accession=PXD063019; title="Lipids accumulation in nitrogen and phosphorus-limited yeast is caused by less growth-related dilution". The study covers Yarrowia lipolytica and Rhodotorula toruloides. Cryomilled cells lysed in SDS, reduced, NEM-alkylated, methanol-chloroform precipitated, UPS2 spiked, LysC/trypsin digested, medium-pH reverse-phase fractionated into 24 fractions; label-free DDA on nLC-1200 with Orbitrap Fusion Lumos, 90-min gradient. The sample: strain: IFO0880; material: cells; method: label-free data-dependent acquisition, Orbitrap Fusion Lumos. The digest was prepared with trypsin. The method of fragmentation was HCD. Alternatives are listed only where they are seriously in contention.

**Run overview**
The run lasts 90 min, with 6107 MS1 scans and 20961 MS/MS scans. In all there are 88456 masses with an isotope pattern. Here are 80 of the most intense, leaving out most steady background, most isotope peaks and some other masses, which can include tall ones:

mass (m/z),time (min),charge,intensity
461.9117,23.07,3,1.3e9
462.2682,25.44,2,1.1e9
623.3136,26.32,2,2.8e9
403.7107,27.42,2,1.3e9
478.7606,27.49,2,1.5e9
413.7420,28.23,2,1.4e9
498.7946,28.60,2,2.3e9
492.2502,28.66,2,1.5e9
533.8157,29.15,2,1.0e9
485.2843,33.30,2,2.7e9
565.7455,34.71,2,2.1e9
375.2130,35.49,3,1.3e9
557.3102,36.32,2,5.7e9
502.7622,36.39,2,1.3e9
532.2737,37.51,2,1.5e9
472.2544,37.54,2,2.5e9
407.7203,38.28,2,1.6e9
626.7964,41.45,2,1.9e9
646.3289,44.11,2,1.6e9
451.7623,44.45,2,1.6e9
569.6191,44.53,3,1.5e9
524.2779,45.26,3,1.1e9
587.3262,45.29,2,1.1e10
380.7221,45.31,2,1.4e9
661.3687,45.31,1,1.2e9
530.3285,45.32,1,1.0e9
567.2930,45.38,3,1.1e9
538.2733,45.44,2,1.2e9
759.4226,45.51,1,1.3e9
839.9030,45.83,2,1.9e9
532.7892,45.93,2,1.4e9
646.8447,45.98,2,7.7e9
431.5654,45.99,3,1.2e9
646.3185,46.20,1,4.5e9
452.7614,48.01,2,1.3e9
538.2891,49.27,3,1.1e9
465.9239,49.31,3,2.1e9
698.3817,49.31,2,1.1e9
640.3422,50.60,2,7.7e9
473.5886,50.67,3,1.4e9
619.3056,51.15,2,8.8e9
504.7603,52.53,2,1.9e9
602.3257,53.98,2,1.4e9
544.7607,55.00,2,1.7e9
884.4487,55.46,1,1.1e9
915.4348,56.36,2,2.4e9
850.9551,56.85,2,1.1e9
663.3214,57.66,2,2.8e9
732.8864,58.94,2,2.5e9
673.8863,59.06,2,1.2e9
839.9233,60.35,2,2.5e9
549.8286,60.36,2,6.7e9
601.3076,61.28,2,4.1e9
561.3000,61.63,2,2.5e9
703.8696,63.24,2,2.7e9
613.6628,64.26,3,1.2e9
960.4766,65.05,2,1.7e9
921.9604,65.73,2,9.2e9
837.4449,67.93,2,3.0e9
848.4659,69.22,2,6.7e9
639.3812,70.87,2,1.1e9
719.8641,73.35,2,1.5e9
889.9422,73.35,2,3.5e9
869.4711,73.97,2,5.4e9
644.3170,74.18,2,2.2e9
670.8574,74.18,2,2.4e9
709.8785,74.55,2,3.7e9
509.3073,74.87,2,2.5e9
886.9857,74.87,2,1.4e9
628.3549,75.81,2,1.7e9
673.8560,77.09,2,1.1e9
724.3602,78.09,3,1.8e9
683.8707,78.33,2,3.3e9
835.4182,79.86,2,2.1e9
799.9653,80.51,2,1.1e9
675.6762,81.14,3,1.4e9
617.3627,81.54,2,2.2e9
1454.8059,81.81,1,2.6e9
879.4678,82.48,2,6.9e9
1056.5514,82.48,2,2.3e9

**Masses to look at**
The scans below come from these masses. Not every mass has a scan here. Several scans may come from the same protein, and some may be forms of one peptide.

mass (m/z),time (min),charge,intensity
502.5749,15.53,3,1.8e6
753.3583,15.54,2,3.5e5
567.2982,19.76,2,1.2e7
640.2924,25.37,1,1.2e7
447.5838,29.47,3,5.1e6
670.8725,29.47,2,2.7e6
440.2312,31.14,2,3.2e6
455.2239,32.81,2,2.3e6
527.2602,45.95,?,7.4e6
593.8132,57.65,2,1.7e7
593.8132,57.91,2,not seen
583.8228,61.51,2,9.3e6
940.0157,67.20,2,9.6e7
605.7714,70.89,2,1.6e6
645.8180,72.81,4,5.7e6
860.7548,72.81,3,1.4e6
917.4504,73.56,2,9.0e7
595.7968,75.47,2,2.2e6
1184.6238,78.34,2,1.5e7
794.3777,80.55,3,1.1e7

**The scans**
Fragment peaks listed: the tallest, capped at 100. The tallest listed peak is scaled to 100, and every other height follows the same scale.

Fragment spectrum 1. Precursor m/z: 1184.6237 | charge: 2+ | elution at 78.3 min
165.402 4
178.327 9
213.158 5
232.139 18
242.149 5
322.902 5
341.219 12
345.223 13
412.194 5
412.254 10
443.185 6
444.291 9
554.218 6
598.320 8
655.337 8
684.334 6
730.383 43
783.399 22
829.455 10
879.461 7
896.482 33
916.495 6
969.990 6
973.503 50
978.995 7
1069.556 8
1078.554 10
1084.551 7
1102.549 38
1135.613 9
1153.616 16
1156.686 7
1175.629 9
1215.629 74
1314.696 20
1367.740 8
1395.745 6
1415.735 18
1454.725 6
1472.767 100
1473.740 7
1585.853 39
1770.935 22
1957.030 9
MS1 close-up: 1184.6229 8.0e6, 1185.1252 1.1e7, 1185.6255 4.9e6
Fragment annotation: 232.139 -> y(2) +GR, 345.223 -> y(3) +L, 444.291 -> y(4) +V, 730.383 -> y(7) +GND, 829.455 -> y(8) +V, 916.495 -> y(9) +S, 973.503 -> y(10) +G, 1102.549 -> y(11) +E, 1215.629 -> y(12) +L, 1314.696 -> y(13) +V, 1415.735 -> y(14) +T, 1472.767 -> y(15) +G, 1585.853 -> y(16) +I, 1770.935 -> y(18) +GQ, 978.995 -> y(20)^2 +GE, 1078.554 -> y(22)^2 +QA, 213.158 -> b(2) +VL, 341.219 -> b(3) +Q, 412.254 -> b(4) +A, 598.320 -> b(6) +GE, 655.337 -> b(7) +G, 783.399 -> b(8) +Q, 896.482 -> b(9) +I, 1153.616 -> b(12) +GTV, 1395.745 -> b(14) +LE, 1084.551 -> y(11)-18, 969.990 -> y(20)-18^2, 1069.556 -> y(22)-18^2, 879.461 -> b(9)-17, 1135.613 -> b(12)-18, 1175.629 -> p-18^2, 242.149 -> internal LQ
Top hit: VLQAGEGQIGTVLEGSVGNDVLGR
Match probability: 99%
From: BY PROTMAP: gi|342318945|gb|EGU10900.1| Proteophosphoglycan ppg4 [Rhodotorula glutinis ATCC 204091] (FGENESH: predicted gene_17.200, A0A0K3CVX5)

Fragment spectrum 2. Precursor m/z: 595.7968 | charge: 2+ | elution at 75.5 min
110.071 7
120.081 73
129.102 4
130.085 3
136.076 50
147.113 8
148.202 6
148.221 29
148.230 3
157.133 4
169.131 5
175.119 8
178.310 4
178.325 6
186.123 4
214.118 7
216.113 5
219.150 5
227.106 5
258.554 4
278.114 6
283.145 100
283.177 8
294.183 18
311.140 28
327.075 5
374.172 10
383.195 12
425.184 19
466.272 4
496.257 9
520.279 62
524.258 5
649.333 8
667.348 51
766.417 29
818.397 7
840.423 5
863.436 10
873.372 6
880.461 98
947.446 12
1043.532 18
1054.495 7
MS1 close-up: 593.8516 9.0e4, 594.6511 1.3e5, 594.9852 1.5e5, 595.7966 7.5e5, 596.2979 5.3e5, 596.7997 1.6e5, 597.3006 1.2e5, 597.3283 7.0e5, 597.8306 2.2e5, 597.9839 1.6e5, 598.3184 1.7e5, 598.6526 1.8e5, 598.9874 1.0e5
Fragment annotation: 147.113 -> y(1) +K, 294.183 -> y(2) +F, 520.279 -> y(4) +PE, 667.348 -> y(5) +F, 766.417 -> y(6) +V, 880.461 -> y(7) +N, 1043.532 -> y(8) +Y, 311.140 -> b(2) +FY, 425.184 -> b(3) +N, 524.258 -> b(4) +V, 129.102 -> y(1)-18, 130.085 -> y(1)-17, 649.333 -> y(5)-18, 863.436 -> y(7)-17, 283.145 -> a(2), 496.257 -> a(4), 186.123 -> internal NV-28, 214.118 -> internal NV, 278.114 -> internal YN, 374.172 -> internal FPE, 120.081 -> Imm-F, 136.076 -> Imm-Y
Top hit: FYNVFPEFK
Match probability: 99%
From: a variant or close relative of Pheromone-processing carboxypeptidase KEX1 (Rt10032_c19g6174, A0A511KP58)

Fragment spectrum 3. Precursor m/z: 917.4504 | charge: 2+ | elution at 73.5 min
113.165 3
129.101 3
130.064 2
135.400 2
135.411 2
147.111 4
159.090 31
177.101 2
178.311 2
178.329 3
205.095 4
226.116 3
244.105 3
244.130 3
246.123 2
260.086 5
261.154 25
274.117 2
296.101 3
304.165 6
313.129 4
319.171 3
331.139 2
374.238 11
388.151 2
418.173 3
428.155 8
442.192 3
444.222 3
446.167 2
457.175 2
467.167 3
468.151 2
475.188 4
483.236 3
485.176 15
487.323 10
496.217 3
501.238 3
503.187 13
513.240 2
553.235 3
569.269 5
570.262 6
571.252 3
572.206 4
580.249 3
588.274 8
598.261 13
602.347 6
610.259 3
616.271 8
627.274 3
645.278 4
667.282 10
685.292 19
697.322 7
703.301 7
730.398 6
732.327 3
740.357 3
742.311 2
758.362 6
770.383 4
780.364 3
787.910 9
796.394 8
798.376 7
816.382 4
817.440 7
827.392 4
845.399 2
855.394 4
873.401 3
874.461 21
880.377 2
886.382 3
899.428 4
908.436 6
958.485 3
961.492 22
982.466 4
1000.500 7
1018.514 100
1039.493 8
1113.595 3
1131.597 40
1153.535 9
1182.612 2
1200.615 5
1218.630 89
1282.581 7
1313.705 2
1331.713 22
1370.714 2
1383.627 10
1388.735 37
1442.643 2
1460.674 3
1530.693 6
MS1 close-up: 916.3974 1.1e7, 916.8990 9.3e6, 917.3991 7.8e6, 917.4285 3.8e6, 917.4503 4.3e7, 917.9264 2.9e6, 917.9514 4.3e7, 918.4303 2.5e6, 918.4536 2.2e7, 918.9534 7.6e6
Fragment annotation: 147.111 -> y(1) +K, 261.154 -> y(2) +N, 374.238 -> y(3) +I, 487.323 -> y(4) +L, 602.347 -> y(5) +D, 817.440 -> y(7) +SQ, 874.461 -> y(8) +G, 961.492 -> y(9) +S, 1018.514 -> y(10) +G, 1131.597 -> y(11) +L, 1218.630 -> y(12) +S, 1331.713 -> y(13) +L, 1388.735 -> y(14) +G, 787.910 -> y(15)^2 +W, 260.086 -> b(3) +DGS, 446.167 -> b(4) +W, 503.187 -> b(5) +G, 616.271 -> b(6) +L, 703.301 -> b(7) +S, 816.382 -> b(8) +L, 873.401 -> b(9) +G, 129.101 -> y(1)-18, 244.130 -> y(2)-17, 1000.500 -> y(10)-18, 1113.595 -> y(11)-18, 1200.615 -> y(12)-18, 1313.705 -> y(13)-18, 1370.714 -> y(14)-18, 428.155 -> b(4)-18, 485.176 -> b(5)-18, 598.261 -> b(6)-18, 685.292 -> b(7)-18, 798.376 -> b(8)-18, 855.394 -> b(9)-18, 1442.643 -> b(15)-18, 418.173 -> a(4), 475.188 -> a(5), 588.274 -> a(6), 908.436 -> p-18^2, 244.105 -> internal WG, 246.123 -> internal SW-28, 274.117 -> internal SW, 313.129 -> internal GSW-18, 331.139 -> internal GSW, 444.222 -> internal SWGL, 159.090 -> Imm-W
Top hit: DGSWGLSLGSGSQDLINK
Match probability: 99%
From: BY PROTMAP: gi|472587131|gb|EMS24630.1| kynurenine/2-aminoadipate aminotransferase [Rhodosporidium toruloides NP11] gi|647394683|emb|CDR35916.1| RHTO0S01e10088g1_1 [Rhodosporidium toruloides] (FGENESH: predicted gene_2.440, A0A0K3CA58)
Apparently also in the isolation window: GFVFTENGWVQSYGSR (2+, m/z 917.43): 205.095 -> b(2), 304.165 -> b(3), 319.171 -> y(3), 569.269 -> y(5), 697.322 -> y(6), 796.394 -> y(7), 982.466 -> y(8), 1039.493 -> y(9), 1153.535 -> y(10), 1282.581 -> y(11), 1383.627 -> y(12), 1530.693 -> y(13)

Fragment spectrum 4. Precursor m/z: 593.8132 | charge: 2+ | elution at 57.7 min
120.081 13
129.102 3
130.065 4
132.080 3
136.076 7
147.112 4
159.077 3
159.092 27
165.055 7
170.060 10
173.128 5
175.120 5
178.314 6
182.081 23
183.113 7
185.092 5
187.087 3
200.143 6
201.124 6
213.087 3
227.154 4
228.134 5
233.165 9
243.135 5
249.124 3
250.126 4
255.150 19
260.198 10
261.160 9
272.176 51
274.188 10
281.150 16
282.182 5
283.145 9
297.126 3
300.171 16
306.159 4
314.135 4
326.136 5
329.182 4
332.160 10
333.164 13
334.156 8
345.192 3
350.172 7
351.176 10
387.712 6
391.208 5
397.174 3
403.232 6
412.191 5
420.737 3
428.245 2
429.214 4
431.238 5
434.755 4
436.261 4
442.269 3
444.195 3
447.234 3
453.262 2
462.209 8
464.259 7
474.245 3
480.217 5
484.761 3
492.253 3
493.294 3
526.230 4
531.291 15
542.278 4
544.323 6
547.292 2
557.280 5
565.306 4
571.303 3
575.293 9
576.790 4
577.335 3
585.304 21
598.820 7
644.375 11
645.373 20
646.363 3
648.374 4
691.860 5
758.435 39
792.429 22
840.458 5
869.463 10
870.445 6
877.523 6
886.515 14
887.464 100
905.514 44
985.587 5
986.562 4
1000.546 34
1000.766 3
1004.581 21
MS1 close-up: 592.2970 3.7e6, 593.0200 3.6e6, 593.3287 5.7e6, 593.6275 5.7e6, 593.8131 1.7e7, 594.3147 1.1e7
Fragment annotation: 175.120 -> y(1) +R, 274.188 -> y(2) +V, 403.232 -> y(3) +E, 531.291 -> y(4) +Q, 644.375 -> y(5) +L, 887.464 -> y(7) +EN, 1000.546 -> y(8) +L, 300.171 -> b(2) +WL, 429.214 -> b(3) +E, 526.230 -> b(4)-17, 272.176 -> a(2), 585.304 -> p-17^2, 159.092 -> Imm-W
Top hit: WLENLQEVR
Match probability: 99%
From: BY PROTMAP: gi|472587131|gb|EMS24630.1| kynurenine/2-aminoadipate aminotransferase [Rhodosporidium toruloides NP11] gi|647394683|emb|CDR35916.1| RHTO0S01e10088g1_1 [Rhodosporidium toruloides] (FGENESH: predicted gene_2.440, A0A0K3CA58)

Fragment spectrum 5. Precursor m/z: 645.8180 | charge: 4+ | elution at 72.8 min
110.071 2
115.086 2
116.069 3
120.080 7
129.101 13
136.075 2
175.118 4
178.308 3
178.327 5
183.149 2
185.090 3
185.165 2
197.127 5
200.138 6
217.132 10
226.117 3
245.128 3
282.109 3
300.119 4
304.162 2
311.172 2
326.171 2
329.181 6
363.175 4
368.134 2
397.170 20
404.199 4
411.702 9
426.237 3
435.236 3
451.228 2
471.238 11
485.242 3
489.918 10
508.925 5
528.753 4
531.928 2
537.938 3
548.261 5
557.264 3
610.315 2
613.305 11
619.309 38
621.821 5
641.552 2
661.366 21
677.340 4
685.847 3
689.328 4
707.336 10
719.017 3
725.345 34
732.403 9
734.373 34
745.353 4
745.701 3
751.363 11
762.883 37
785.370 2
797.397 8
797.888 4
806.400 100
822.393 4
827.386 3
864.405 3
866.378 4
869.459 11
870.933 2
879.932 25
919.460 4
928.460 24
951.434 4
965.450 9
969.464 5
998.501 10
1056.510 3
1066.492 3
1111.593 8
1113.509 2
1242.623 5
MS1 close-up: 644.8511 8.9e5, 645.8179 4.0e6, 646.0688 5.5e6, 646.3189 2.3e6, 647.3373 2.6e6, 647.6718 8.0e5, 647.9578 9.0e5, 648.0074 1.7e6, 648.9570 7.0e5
Fragment annotation: 175.118 -> y(1) +R, 304.162 -> y(2) +E, 451.228 -> y(3) +F, 226.117 -> y(3)^2, 661.366 -> y(5) +PL, 732.403 -> y(6) +A, 869.459 -> y(7) +H, 435.236 -> y(7)^2, 998.501 -> y(8) +E, 1111.593 -> y(9) +L, 1242.623 -> y(10) +M, 621.821 -> y(10)^2, 685.847 -> y(11)^2 +Q, 734.373 -> y(12)^2 +P, 489.918 -> y(12)^3, 762.883 -> y(13)^2 +G, 508.925 -> y(13)^3, 806.400 -> y(14)^2 +S, 537.938 -> y(14)^3, 879.932 -> y(15)^2 +F, 928.460 -> y(16)^2 +P, 619.309 -> y(16)^3, 719.017 -> y(19)^3 +PSD, 751.363 -> y(20)^3 +P, 200.138 -> b(2) +AK, 329.181 -> b(3) +E, 426.237 -> b(4) +P, 610.315 -> b(6) +PS, 725.345 -> b(7) +D, 363.175 -> b(7)^2, 822.393 -> b(8) +P, 411.702 -> b(8)^2, 969.464 -> b(9) +F, 485.242 -> b(9)^2, 1056.510 -> b(10) +S, 528.753 -> b(10)^2, 1113.509 -> b(11) +G, 557.264 -> b(11)^2, 613.305 -> y(10)-17^2, 677.340 -> y(11)-17^2, 797.397 -> y(14)-18^2, 797.888 -> y(14)-17^2, 870.933 -> y(15)-18^2, 919.460 -> y(16)-18^2, 311.172 -> b(3)-18, 707.336 -> b(7)-18, 548.261 -> b(11)-18^2, 951.434 -> b(18)-18^2, 185.090 -> internal PS, 217.132 -> internal PF-28, 245.128 -> internal PF, 282.109 -> internal PSD-18, 300.119 -> internal PSD, 397.170 -> internal PPSD, 110.071 -> Imm-H, 120.080 -> Imm-F
Top hit: AKEPPSDPFSGPQMLEHAPLFER
Match probability: 99%
From: Uncharacterized protein (FGENESH: predicted gene_12.288, A0A0K3CNK1)

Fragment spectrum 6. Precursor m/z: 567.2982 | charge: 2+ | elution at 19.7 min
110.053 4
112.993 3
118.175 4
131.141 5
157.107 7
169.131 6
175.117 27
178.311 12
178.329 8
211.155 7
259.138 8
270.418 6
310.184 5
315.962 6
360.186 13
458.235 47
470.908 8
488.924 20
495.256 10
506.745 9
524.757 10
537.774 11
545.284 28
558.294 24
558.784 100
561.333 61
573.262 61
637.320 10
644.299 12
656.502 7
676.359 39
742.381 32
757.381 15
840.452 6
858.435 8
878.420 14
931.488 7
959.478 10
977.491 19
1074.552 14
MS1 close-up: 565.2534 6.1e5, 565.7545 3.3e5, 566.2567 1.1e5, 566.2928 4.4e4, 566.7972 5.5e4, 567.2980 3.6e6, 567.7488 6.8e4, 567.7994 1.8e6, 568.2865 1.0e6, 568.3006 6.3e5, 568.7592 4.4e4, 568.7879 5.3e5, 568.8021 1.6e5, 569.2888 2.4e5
Fragment annotation: 175.117 -> y(1) +R, 561.333 -> y(5), 676.359 -> y(6) +D, 878.420 -> y(8) +SD, 977.491 -> y(9) +V, 458.235 -> b(4), 573.262 -> b(5) +D, 644.299 -> b(6) +A, 757.381 -> b(7) +I, 858.435 -> b(8) +T, 959.478 -> b(9) +T, 157.107 -> y(1)-18, 259.138 -> y(2)-17, 360.186 -> y(3)-17, 931.488 -> a(9), 558.294 -> p-18^2, 558.784 -> p-17^2
Top hit: RVSDDAITTR
Match probability: 99%
From: BY PROTMAP: gi|342318945|gb|EGU10900.1| Proteophosphoglycan ppg4 [Rhodotorula glutinis ATCC 204091] (FGENESH: predicted gene_17.200, A0A0K3CVX5)

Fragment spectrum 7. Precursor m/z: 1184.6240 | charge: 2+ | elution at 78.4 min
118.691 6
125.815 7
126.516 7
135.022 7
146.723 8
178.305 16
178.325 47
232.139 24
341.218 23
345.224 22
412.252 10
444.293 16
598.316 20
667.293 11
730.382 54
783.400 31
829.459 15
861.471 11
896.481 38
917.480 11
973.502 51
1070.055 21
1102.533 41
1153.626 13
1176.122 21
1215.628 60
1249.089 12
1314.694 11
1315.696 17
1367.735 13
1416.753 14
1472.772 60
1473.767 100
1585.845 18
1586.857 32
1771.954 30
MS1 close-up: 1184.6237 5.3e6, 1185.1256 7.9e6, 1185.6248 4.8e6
The same precursor as scan 1 and at about the same time. The peaks in common include that scan's y(7), y(8), y(10), y(11), y(12), y(13), y(15) and y(16).
Fragment annotation: 232.139 -> y(2) +GR, 345.224 -> y(3) +L, 444.293 -> y(4) +V, 730.382 -> y(7) +GND, 829.459 -> y(8) +V, 973.502 -> y(10) +GS, 1102.533 -> y(11) +E, 1215.628 -> y(12) +L, 1314.694 -> y(13) +V, 1472.772 -> y(15) +GT, 1585.845 -> y(16) +I, 341.218 -> b(3) +VLQ, 412.252 -> b(4) +A, 598.316 -> b(6) +GE, 783.400 -> b(8) +GQ, 896.481 -> b(9) +I, 1153.626 -> b(12) +GTV, 1176.122 -> p-17^2, 1315.696 -> y(13)+i, 1473.767 -> y(15)+i, 1586.857 -> y(16)+i
Top hit: VLQAGEGQIGTVLEGSVGNDVLGR
Match probability: 99%
From: BY PROTMAP: gi|342318945|gb|EGU10900.1| Proteophosphoglycan ppg4 [Rhodotorula glutinis ATCC 204091] (FGENESH: predicted gene_17.200, A0A0K3CVX5)

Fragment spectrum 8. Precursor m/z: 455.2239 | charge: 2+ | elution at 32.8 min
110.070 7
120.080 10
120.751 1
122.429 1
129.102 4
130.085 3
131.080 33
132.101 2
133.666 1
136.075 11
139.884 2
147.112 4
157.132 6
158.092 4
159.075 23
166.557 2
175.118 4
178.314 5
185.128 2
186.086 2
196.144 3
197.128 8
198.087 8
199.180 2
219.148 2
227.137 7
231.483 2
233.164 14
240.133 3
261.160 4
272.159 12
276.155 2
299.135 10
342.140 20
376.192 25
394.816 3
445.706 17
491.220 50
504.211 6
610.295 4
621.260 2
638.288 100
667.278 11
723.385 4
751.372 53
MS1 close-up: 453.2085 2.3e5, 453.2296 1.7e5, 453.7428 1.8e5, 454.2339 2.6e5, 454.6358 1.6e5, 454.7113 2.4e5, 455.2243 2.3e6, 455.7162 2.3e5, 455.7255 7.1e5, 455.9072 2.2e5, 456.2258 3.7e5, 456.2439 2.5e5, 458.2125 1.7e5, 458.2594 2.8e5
Fragment annotation: 175.118 -> y(1) +R, 376.192 -> y(3) +NS, 491.220 -> y(4) +D, 638.288 -> y(5) +F, 751.372 -> y(6) +L, 159.075 -> b(2) +SA, 272.159 -> b(3) +L, 158.092 -> y(1)-17, 621.260 -> y(5)-17, 131.080 -> a(2), 157.132 -> internal AL-28, 185.128 -> internal AL, 233.164 -> internal LF-28, 261.160 -> internal LF, 120.080 -> Imm-F
Top hit: SALFDNSR
Match probability: 99%
From: RHTO0S02e13696g1_1 (RHTO0S_02e13696g, A0A061ARJ9)

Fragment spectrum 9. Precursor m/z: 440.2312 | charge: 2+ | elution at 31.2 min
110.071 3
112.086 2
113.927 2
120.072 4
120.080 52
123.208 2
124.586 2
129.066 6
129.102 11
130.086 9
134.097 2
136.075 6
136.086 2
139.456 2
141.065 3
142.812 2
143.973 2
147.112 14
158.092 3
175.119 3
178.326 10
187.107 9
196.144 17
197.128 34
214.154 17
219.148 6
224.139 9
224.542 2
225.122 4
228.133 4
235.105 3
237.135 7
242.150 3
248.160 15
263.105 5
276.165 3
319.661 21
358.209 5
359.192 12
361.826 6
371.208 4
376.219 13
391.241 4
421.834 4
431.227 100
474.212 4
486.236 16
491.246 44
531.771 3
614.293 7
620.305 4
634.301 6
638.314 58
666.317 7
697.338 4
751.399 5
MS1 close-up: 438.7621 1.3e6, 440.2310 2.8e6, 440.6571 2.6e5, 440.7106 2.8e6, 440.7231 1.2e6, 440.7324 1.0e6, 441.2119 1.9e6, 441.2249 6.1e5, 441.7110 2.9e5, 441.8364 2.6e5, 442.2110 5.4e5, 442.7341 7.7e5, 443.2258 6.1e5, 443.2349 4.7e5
Fragment annotation: 147.112 -> y(1) +K, 248.160 -> y(2) +T, 376.219 -> y(3) +Q, 491.246 -> y(4) +D, 638.314 -> y(5) +F, 319.661 -> y(5)^2, 751.399 -> y(6) +L, 242.150 -> b(2) +QL, 129.102 -> y(1)-18, 130.086 -> y(1)-17, 358.209 -> y(3)-18, 359.192 -> y(3)-17, 620.305 -> y(5)-18, 224.139 -> b(2)-18, 225.122 -> b(2)-17, 371.208 -> b(3)-18, 486.236 -> b(4)-18, 614.293 -> b(5)-18, 214.154 -> a(2), 431.227 -> p-18^2, 263.105 -> internal FD, 120.080 -> Imm-F
Top hit: QLFDQTK
Match probability: 99%
From: RHTO0S02e13696g1_1 (RHTO0S_02e13696g, A0A061ARJ9)

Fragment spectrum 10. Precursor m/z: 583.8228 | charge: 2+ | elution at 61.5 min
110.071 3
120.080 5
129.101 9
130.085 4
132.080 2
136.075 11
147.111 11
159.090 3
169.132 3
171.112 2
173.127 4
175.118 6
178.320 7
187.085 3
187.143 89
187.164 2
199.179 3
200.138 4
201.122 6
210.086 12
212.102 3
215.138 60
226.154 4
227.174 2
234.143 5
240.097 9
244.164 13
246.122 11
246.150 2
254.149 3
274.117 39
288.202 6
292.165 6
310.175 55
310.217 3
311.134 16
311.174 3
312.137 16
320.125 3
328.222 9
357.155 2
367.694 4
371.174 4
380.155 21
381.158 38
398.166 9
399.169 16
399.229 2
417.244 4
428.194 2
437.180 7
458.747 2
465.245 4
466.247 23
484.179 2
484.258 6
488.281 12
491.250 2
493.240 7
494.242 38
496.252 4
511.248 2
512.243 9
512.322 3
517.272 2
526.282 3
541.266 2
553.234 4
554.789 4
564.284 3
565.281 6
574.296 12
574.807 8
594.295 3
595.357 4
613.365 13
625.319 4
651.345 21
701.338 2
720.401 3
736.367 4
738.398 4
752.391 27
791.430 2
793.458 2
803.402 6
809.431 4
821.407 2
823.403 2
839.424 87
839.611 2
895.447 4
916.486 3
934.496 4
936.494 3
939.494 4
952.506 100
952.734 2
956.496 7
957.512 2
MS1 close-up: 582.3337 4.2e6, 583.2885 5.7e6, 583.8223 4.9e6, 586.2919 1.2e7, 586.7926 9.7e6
Fragment annotation: 175.118 -> y(1) +R, 288.202 -> y(2) +L, 417.244 -> y(3) +E, 488.281 -> y(4) +A, 651.345 -> y(5) +Y, 752.391 -> y(6) +T, 839.424 -> y(7) +S, 952.506 -> y(8) +L, 215.138 -> b(2) +TL, 328.222 -> b(3) +L, 399.229 -> y(3)-18, 367.694 -> y(6)-18^2, 821.407 -> y(7)-18, 934.496 -> y(8)-18, 187.143 -> a(2), 173.127 -> internal LS-28, 199.179 -> internal LL-28, 201.122 -> internal LS, 227.174 -> internal LL, 136.075 -> Imm-Y
Top hit: TLLSTYAELR
Match probability: 99%
From: BY PROTMAP: gi|472586359|gb|EMS23887.1| 3'-5' exonuclease [Rhodosporidium toruloides NP11] gi|647397553|emb|CDR40663.1| RHTO0S05e05996g1_1 [Rhodosporidium toruloides] (FGENESH: predicted gene_12.103, A0A0K3CN08)

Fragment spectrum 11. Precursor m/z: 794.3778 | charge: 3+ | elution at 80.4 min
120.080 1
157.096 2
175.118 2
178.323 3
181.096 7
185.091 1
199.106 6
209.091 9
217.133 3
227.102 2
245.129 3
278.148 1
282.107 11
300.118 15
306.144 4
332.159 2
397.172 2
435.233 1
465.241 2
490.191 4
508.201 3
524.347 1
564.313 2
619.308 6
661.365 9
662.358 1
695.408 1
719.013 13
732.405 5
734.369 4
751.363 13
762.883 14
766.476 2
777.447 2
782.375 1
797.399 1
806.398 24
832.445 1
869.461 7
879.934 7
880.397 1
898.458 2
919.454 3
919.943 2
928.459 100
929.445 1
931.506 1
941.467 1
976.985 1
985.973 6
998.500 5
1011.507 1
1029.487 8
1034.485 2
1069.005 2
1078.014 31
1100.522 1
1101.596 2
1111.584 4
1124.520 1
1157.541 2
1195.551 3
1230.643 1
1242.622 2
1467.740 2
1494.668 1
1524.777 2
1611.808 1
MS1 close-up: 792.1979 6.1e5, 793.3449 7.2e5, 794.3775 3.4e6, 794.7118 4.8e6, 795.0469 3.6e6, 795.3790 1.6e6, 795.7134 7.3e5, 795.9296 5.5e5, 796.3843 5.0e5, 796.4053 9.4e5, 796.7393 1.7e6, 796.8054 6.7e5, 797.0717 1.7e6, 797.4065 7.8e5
Against scan 5, the neutral mass is about 199.13 Da lighter. The peaks in common include scan 5's y(10), y(12)^2, y(13)^2, y(14)^2, y(15)^2, y(16)^2, y(19)^3 and y(20)^3. Shifted by that mass: that scan's b(4) to 227.102 (b(2) here).
Fragment annotation: 175.118 -> y(1) +R, 564.313 -> y(4) +LFE, 661.365 -> y(5) +P, 732.405 -> y(6) +A, 869.461 -> y(7) +H, 435.233 -> y(7)^2, 998.500 -> y(8) +E, 1111.584 -> y(9) +L, 1242.622 -> y(10) +M, 1467.740 -> y(12) +PQ, 734.369 -> y(12)^2, 762.883 -> y(13)^2 +G, 806.398 -> y(14)^2 +S, 879.934 -> y(15)^2 +F, 928.459 -> y(16)^2 +P, 985.973 -> y(17)^2 +D, 1029.487 -> y(18)^2 +S, 1078.014 -> y(19)^2 +P, 719.013 -> y(19)^3, 751.363 -> y(20)^3 +P, 227.102 -> b(2) +EP, 797.399 -> y(14)-18^2, 919.454 -> y(16)-18^2, 919.943 -> y(16)-17^2, 1069.005 -> y(19)-18^2, 209.091 -> b(2)-18, 306.144 -> b(3)-18, 508.201 -> b(5)-18, 1494.668 -> b(14)-18, 199.106 -> a(2), 157.096 -> internal PS-28, 185.091 -> internal PS, 217.133 -> internal PF-28, 245.129 -> internal PF, 282.107 -> internal PSD-18, 300.118 -> internal PSD, 332.159 -> internal PFS, 397.172 -> internal PPSD, 120.080 -> Imm-F
Top hit: EPPSDPFSGPQMLEHAPLFER
Match probability: 99%
From: Uncharacterized protein (FGENESH: predicted gene_12.288, A0A0K3CNK1)

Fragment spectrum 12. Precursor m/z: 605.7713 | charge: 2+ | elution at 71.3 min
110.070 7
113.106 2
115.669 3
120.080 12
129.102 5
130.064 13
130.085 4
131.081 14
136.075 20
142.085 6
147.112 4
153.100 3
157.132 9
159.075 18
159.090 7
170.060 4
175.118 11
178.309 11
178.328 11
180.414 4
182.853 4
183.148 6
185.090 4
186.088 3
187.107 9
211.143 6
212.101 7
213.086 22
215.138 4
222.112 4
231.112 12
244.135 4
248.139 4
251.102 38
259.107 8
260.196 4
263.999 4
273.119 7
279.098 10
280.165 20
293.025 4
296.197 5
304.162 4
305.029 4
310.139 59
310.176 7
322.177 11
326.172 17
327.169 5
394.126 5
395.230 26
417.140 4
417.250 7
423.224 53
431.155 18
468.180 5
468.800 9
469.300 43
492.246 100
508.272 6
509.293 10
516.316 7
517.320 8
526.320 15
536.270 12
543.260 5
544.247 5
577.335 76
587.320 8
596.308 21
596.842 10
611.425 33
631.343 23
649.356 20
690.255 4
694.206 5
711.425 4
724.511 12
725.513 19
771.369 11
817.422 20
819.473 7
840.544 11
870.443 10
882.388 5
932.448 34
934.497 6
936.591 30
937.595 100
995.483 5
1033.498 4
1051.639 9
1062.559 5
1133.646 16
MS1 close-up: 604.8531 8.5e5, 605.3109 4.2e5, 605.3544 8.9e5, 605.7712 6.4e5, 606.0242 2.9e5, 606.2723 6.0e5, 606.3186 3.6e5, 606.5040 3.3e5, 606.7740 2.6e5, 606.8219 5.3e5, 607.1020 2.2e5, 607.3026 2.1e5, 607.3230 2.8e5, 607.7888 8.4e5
Fragment annotation: 175.118 -> y(1) +R, 304.162 -> y(2) +E, 417.250 -> y(3) +L, 516.316 -> y(4) +V, 631.343 -> y(5) +D, 817.422 -> y(6) +W, 932.448 -> y(7) +D, 279.098 -> b(2) +DY, 394.126 -> b(3) +D, 251.102 -> a(2), 136.075 -> Imm-Y, 159.090 -> Imm-W
Top hit: DYDWDVLER
Match probability: 90%
From: BY PROTMAP: gi|472588587|gb|EMS26059.1| AGC/YANK protein kinase [Rhodosporidium toruloides NP11] gi|647396376|emb|CDR38506.1| RHTO0S03e10264g1_1 [Rhodosporidium toruloides] (FGENESH: predicted gene_1.447, A0A0K3CBR7)
Apparently also in the isolation window: SANPDLPILIR (2+, m/z 604.85): 159.075 -> b(2), 273.119 -> b(3), 611.425 -> y(5), 724.511 -> y(6), 936.591 -> y(8)

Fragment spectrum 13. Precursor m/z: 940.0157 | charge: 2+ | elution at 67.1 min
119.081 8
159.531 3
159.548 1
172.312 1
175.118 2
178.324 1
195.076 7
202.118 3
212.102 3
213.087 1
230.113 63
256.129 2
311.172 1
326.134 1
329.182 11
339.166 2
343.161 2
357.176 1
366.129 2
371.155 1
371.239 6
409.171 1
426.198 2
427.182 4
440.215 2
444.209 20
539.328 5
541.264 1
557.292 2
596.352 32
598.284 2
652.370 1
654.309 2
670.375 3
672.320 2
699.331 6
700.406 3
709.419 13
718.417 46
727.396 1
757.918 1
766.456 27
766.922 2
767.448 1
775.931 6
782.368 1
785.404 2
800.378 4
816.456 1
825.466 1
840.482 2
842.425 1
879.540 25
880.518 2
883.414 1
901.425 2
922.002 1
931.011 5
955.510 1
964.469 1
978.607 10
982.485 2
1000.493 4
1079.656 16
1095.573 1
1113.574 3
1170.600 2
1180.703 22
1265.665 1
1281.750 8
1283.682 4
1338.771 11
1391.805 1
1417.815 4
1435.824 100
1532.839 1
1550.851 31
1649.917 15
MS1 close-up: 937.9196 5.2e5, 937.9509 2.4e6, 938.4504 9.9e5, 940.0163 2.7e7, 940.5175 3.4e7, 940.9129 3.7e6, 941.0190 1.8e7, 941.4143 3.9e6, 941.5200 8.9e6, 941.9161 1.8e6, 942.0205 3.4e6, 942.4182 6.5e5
Fragment annotation: 175.118 -> y(1) +R, 371.239 -> y(3) +PV, 539.328 -> y(5) +PA, 596.352 -> y(6) +G, 766.456 -> y(8) +GI, 879.540 -> y(9) +L, 978.607 -> y(10) +V, 1079.656 -> y(11) +T, 1180.703 -> y(12) +T, 1281.750 -> y(13) +T, 1338.771 -> y(14) +G, 1435.824 -> y(15) +P, 718.417 -> y(15)^2, 1550.851 -> y(16) +D, 775.931 -> y(16)^2, 1649.917 -> y(17) +V, 825.466 -> y(17)^2, 230.113 -> b(2) +TQ, 329.182 -> b(3) +V, 444.209 -> b(4) +D, 541.264 -> b(5) +P, 598.284 -> b(6) +G, 699.331 -> b(7) +T, 800.378 -> b(8) +T, 901.425 -> b(9) +T, 1000.493 -> b(10) +V, 1113.574 -> b(11) +L, 1170.600 -> b(12) +G, 1283.682 -> b(13) +I, 1417.815 -> y(15)-18, 1532.839 -> y(16)-18, 766.922 -> y(16)-18^2, 816.456 -> y(17)-18^2, 212.102 -> b(2)-18, 213.087 -> b(2)-17, 311.172 -> b(3)-18, 426.198 -> b(4)-18, 427.182 -> b(4)-17, 782.368 -> b(8)-18, 883.414 -> b(9)-18, 982.485 -> b(10)-18, 1095.573 -> b(11)-18, 1265.665 -> b(13)-18, 202.118 -> a(2), 931.011 -> p-18^2, 256.129 -> internal PGT, 343.161 -> internal QVD, 357.176 -> internal PGTT, 371.155 -> internal DPGT, 440.215 -> internal QVDP, 557.292 -> internal PGTTTV
Top hit: TQVDPGTTTVLGIGPAPVR
Match probability: 99%
From: peptidyl-tRNA hydrolase (FGENESH: predicted gene_8.282, A0A0K3CN06)

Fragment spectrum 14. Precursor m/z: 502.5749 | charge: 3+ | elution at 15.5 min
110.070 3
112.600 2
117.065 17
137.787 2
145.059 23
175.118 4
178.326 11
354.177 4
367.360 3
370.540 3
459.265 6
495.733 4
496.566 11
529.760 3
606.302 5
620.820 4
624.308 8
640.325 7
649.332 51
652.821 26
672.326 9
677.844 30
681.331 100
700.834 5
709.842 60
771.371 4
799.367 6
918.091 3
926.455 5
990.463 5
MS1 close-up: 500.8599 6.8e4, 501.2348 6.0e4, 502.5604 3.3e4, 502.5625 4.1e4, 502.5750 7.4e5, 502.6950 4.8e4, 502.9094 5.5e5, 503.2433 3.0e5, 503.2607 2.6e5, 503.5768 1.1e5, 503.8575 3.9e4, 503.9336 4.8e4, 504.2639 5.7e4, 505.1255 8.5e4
Fragment annotation: 175.118 -> y(1) +R, 459.265 -> y(4) +NGL, 606.302 -> y(5) +M(ox), 354.177 -> y(6)^2 +T, 990.463 -> y(9) +PGE, 495.733 -> y(9)^2, 624.308 -> y(11)^2 +TR, 652.821 -> y(12)^2 +G, 681.331 -> y(13)^2 +G, 709.842 -> y(14)^2 +G, 145.059 -> b(2) +SG, 799.367 -> b(9), 620.820 -> y(12)-64^2, 649.332 -> y(13)-64^2, 672.326 -> y(13)-18^2, 677.844 -> y(14)-64^2, 700.834 -> y(14)-18^2, 117.065 -> a(2), 771.371 -> a(9), 496.566 -> p-18^3
Top hit: SGGGTRPGETM(ox)NGLR
Match probability: 99%
From: Eukaryotic translation initiation factor 3 subunit G (TIF35, A0A061ADG0)

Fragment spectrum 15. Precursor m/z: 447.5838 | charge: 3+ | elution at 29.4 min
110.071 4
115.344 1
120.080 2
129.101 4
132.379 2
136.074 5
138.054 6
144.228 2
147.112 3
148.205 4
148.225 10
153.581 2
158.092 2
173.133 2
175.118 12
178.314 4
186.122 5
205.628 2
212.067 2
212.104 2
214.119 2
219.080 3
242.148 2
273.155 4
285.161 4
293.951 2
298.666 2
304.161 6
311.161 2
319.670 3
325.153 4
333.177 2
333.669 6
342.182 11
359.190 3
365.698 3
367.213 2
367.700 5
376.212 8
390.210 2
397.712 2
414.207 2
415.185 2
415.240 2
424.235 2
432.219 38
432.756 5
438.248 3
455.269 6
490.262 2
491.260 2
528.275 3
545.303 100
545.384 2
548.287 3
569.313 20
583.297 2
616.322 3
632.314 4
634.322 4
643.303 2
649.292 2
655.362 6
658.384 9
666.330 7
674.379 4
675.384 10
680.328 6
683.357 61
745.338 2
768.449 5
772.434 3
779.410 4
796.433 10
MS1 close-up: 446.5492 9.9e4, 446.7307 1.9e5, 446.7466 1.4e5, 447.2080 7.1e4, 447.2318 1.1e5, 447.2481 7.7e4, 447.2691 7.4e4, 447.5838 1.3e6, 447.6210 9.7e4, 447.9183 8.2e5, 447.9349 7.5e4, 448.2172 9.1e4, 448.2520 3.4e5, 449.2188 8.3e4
Fragment annotation: 175.118 -> y(1) +R, 304.161 -> y(2) +E, 432.219 -> y(3) +Q, 545.303 -> y(4) +I, 273.155 -> y(4)^2, 658.384 -> y(5) +I, 772.434 -> y(6) +N, 455.269 -> b(4), 569.313 -> b(5) +N, 285.161 -> b(5)^2, 683.357 -> b(6) +N, 342.182 -> b(6)^2, 796.433 -> b(7) +I, 158.092 -> y(1)-17, 414.207 -> y(3)-18, 528.275 -> y(4)-17, 438.248 -> b(4)-17, 666.330 -> b(6)-17, 333.177 -> b(6)-18^2, 333.669 -> b(6)-17^2, 779.410 -> b(7)-17, 390.210 -> b(7)-17^2, 655.362 -> a(6), 768.449 -> a(7), 186.122 -> internal VN-28, 214.119 -> internal VN, 242.148 -> internal IQ
Top hit: QRAVNNIIQER
Match probability: 99%
From: BY PROTMAP: gi|472588587|gb|EMS26059.1| AGC/YANK protein kinase [Rhodosporidium toruloides NP11] gi|647396376|emb|CDR38506.1| RHTO0S03e10264g1_1 [Rhodosporidium toruloides] (FGENESH: predicted gene_1.447, A0A0K3CBR7)

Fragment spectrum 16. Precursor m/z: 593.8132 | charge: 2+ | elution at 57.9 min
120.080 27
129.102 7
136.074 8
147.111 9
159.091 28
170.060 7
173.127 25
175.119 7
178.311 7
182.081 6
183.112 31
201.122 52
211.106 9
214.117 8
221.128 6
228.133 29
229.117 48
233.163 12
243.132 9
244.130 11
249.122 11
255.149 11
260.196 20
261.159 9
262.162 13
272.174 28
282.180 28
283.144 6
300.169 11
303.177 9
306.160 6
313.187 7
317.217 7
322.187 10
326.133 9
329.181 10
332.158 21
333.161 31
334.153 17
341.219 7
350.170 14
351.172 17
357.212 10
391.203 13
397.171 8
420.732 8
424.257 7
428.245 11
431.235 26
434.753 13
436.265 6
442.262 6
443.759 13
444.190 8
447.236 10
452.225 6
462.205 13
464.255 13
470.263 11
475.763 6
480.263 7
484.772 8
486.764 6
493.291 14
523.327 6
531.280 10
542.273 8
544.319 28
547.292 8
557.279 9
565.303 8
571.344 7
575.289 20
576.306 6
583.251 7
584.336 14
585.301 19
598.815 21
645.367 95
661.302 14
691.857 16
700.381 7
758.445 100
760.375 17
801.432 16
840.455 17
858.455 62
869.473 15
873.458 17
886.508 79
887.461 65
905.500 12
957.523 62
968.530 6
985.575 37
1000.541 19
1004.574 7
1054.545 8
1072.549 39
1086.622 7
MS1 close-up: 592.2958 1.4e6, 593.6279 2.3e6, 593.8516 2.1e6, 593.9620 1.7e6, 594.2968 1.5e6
Same precursor as scan 4 and at about the same time. The peaks in common include scan 4's b(2), y(1), y(4), y(7) and y(8).
Fragment annotation: 175.119 -> y(1) +R, 531.280 -> y(4) +QEV, 887.461 -> y(7) +ENL, 1000.541 -> y(8) +L, 300.169 -> b(2) +WL, 272.174 -> a(2), 585.301 -> p-17^2, 159.091 -> Imm-W
Top hit: WLENLQEVR
Match probability: 90%
From: BY PROTMAP: gi|472587131|gb|EMS24630.1| kynurenine/2-aminoadipate aminotransferase [Rhodosporidium toruloides NP11] gi|647394683|emb|CDR35916.1| RHTO0S01e10088g1_1 [Rhodosporidium toruloides] (FGENESH: predicted gene_2.440, A0A0K3CA58)

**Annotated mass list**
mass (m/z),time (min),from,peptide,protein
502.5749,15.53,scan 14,SGGGTRPGETM(ox)NGLR,TIF35
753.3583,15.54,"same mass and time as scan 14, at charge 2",SGGGTRPGETM(ox)NGLR,TIF35
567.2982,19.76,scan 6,RVSDDAITTR,BY PROTMAP: gi|342318945|gb|EGU10900.1| Proteophosphoglycan ppg4 [Rhodotorula glutinis ATCC 204091] (A0A0K3CVX5)
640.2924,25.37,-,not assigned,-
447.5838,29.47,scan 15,QRAVNNIIQER,BY PROTMAP: gi|472588587|gb|EMS26059.1| AGC/YANK protein kinase [Rhodosporidium toruloides NP11] gi|647396376|emb|CDR38506.1| RHTO0S03e10264g1_1 [Rhodosporidium toruloides] (A0A0K3CBR7)
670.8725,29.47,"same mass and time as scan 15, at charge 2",QRAVNNIIQER,BY PROTMAP: gi|472588587|gb|EMS26059.1| AGC/YANK protein kinase [Rhodosporidium toruloides NP11] gi|647396376|emb|CDR38506.1| RHTO0S03e10264g1_1 [Rhodosporidium toruloides] (A0A0K3CBR7)
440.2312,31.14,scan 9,QLFDQTK,RHTO0S02e13696g1_1 (A0A061ARJ9)
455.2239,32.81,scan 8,SALFDNSR,RHTO0S02e13696g1_1 (A0A061ARJ9)
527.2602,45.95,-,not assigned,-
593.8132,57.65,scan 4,WLENLQEVR,BY PROTMAP: gi|472587131|gb|EMS24630.1| kynurenine/2-aminoadipate aminotransferase [Rhodosporidium toruloides NP11] gi|647394683|emb|CDR35916.1| RHTO0S01e10088g1_1 [Rhodosporidium toruloides] (A0A0K3CA58)
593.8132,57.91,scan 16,WLENLQEVR,BY PROTMAP: gi|472587131|gb|EMS24630.1| kynurenine/2-aminoadipate aminotransferase [Rhodosporidium toruloides NP11] gi|647394683|emb|CDR35916.1| RHTO0S01e10088g1_1 [Rhodosporidium toruloides] (A0A0K3CA58)
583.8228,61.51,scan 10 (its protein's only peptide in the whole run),TLLSTYAELR,BY PROTMAP: gi|472586359|gb|EMS23887.1| 3'-5' exonuclease [Rhodosporidium toruloides NP11] gi|647397553|emb|CDR40663.1| RHTO0S05e05996g1_1 [Rhodosporidium toruloides] (A0A0K3CN08) (rests on one peptide)
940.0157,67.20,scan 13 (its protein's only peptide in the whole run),TQVDPGTTTVLGIGPAPVR,peptidyl-tRNA hydrolase (A0A0K3CN06) (rests on one peptide)
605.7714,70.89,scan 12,DYDWDVLER,BY PROTMAP: gi|472588587|gb|EMS26059.1| AGC/YANK protein kinase [Rhodosporidium toruloides NP11] gi|647396376|emb|CDR38506.1| RHTO0S03e10264g1_1 [Rhodosporidium toruloides] (A0A0K3CBR7)
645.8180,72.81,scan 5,AKEPPSDPFSGPQMLEHAPLFER,Uncharacterized protein (A0A0K3CNK1)
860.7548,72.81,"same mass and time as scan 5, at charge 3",AKEPPSDPFSGPQMLEHAPLFER,Uncharacterized protein (A0A0K3CNK1)
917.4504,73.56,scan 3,DGSWGLSLGSGSQDLINK,BY PROTMAP: gi|472587131|gb|EMS24630.1| kynurenine/2-aminoadipate aminotransferase [Rhodosporidium toruloides NP11] gi|647394683|emb|CDR35916.1| RHTO0S01e10088g1_1 [Rhodosporidium toruloides] (A0A0K3CA58)
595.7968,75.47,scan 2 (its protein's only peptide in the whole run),FYNVFPEFK,a variant or close relative of Pheromone-processing carboxypeptidase KEX1 (A0A511KP58) (rests on one peptide)
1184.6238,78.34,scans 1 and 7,VLQAGEGQIGTVLEGSVGNDVLGR,BY PROTMAP: gi|342318945|gb|EGU10900.1| Proteophosphoglycan ppg4 [Rhodotorula glutinis ATCC 204091] (A0A0K3CVX5)
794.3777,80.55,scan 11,EPPSDPFSGPQMLEHAPLFER,Uncharacterized protein (A0A0K3CNK1)

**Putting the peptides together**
- Scans 1, 6 and 7: 2 peptides of BY PROTMAP: gi|342318945|gb|EGU10900.1| Proteophosphoglycan ppg4 [Rhodotorula glutinis ATCC 204091] (FGENESH: predicted gene_17.200, A0A0K3CVX5). These scans cover residues 86-95 and 1138-1161 of its 1578 residues.
- Scans 3, 4 and 16: 2 peptides of BY PROTMAP: gi|472587131|gb|EMS24630.1| kynurenine/2-aminoadipate aminotransferase [Rhodosporidium toruloides NP11] gi|647394683|emb|CDR35916.1| RHTO0S01e10088g1_1 [Rhodosporidium toruloides] (FGENESH: predicted gene_2.440, A0A0K3CA58). These scans cover residues 97-105 and 111-128 of its 441 residues.
- Scans 5 and 11: 2 peptides of Uncharacterized protein (FGENESH: predicted gene_12.288, A0A0K3CNK1). These scans cover residues 70-92 of its 203 residues.
- Scans 8 and 9: 2 peptides of RHTO0S02e13696g1_1 (RHTO0S_02e13696g, A0A061ARJ9). These scans cover residues 38-44 and 54-61 of its 688 residues.
- Scans 12 and 15: 2 peptides of BY PROTMAP: gi|472588587|gb|EMS26059.1| AGC/YANK protein kinase [Rhodosporidium toruloides NP11] gi|647396376|emb|CDR38506.1| RHTO0S03e10264g1_1 [Rhodosporidium toruloides] (FGENESH: predicted gene_1.447, A0A0K3CBR7). These scans cover residues 61-71 and 285-293 of its 515 residues.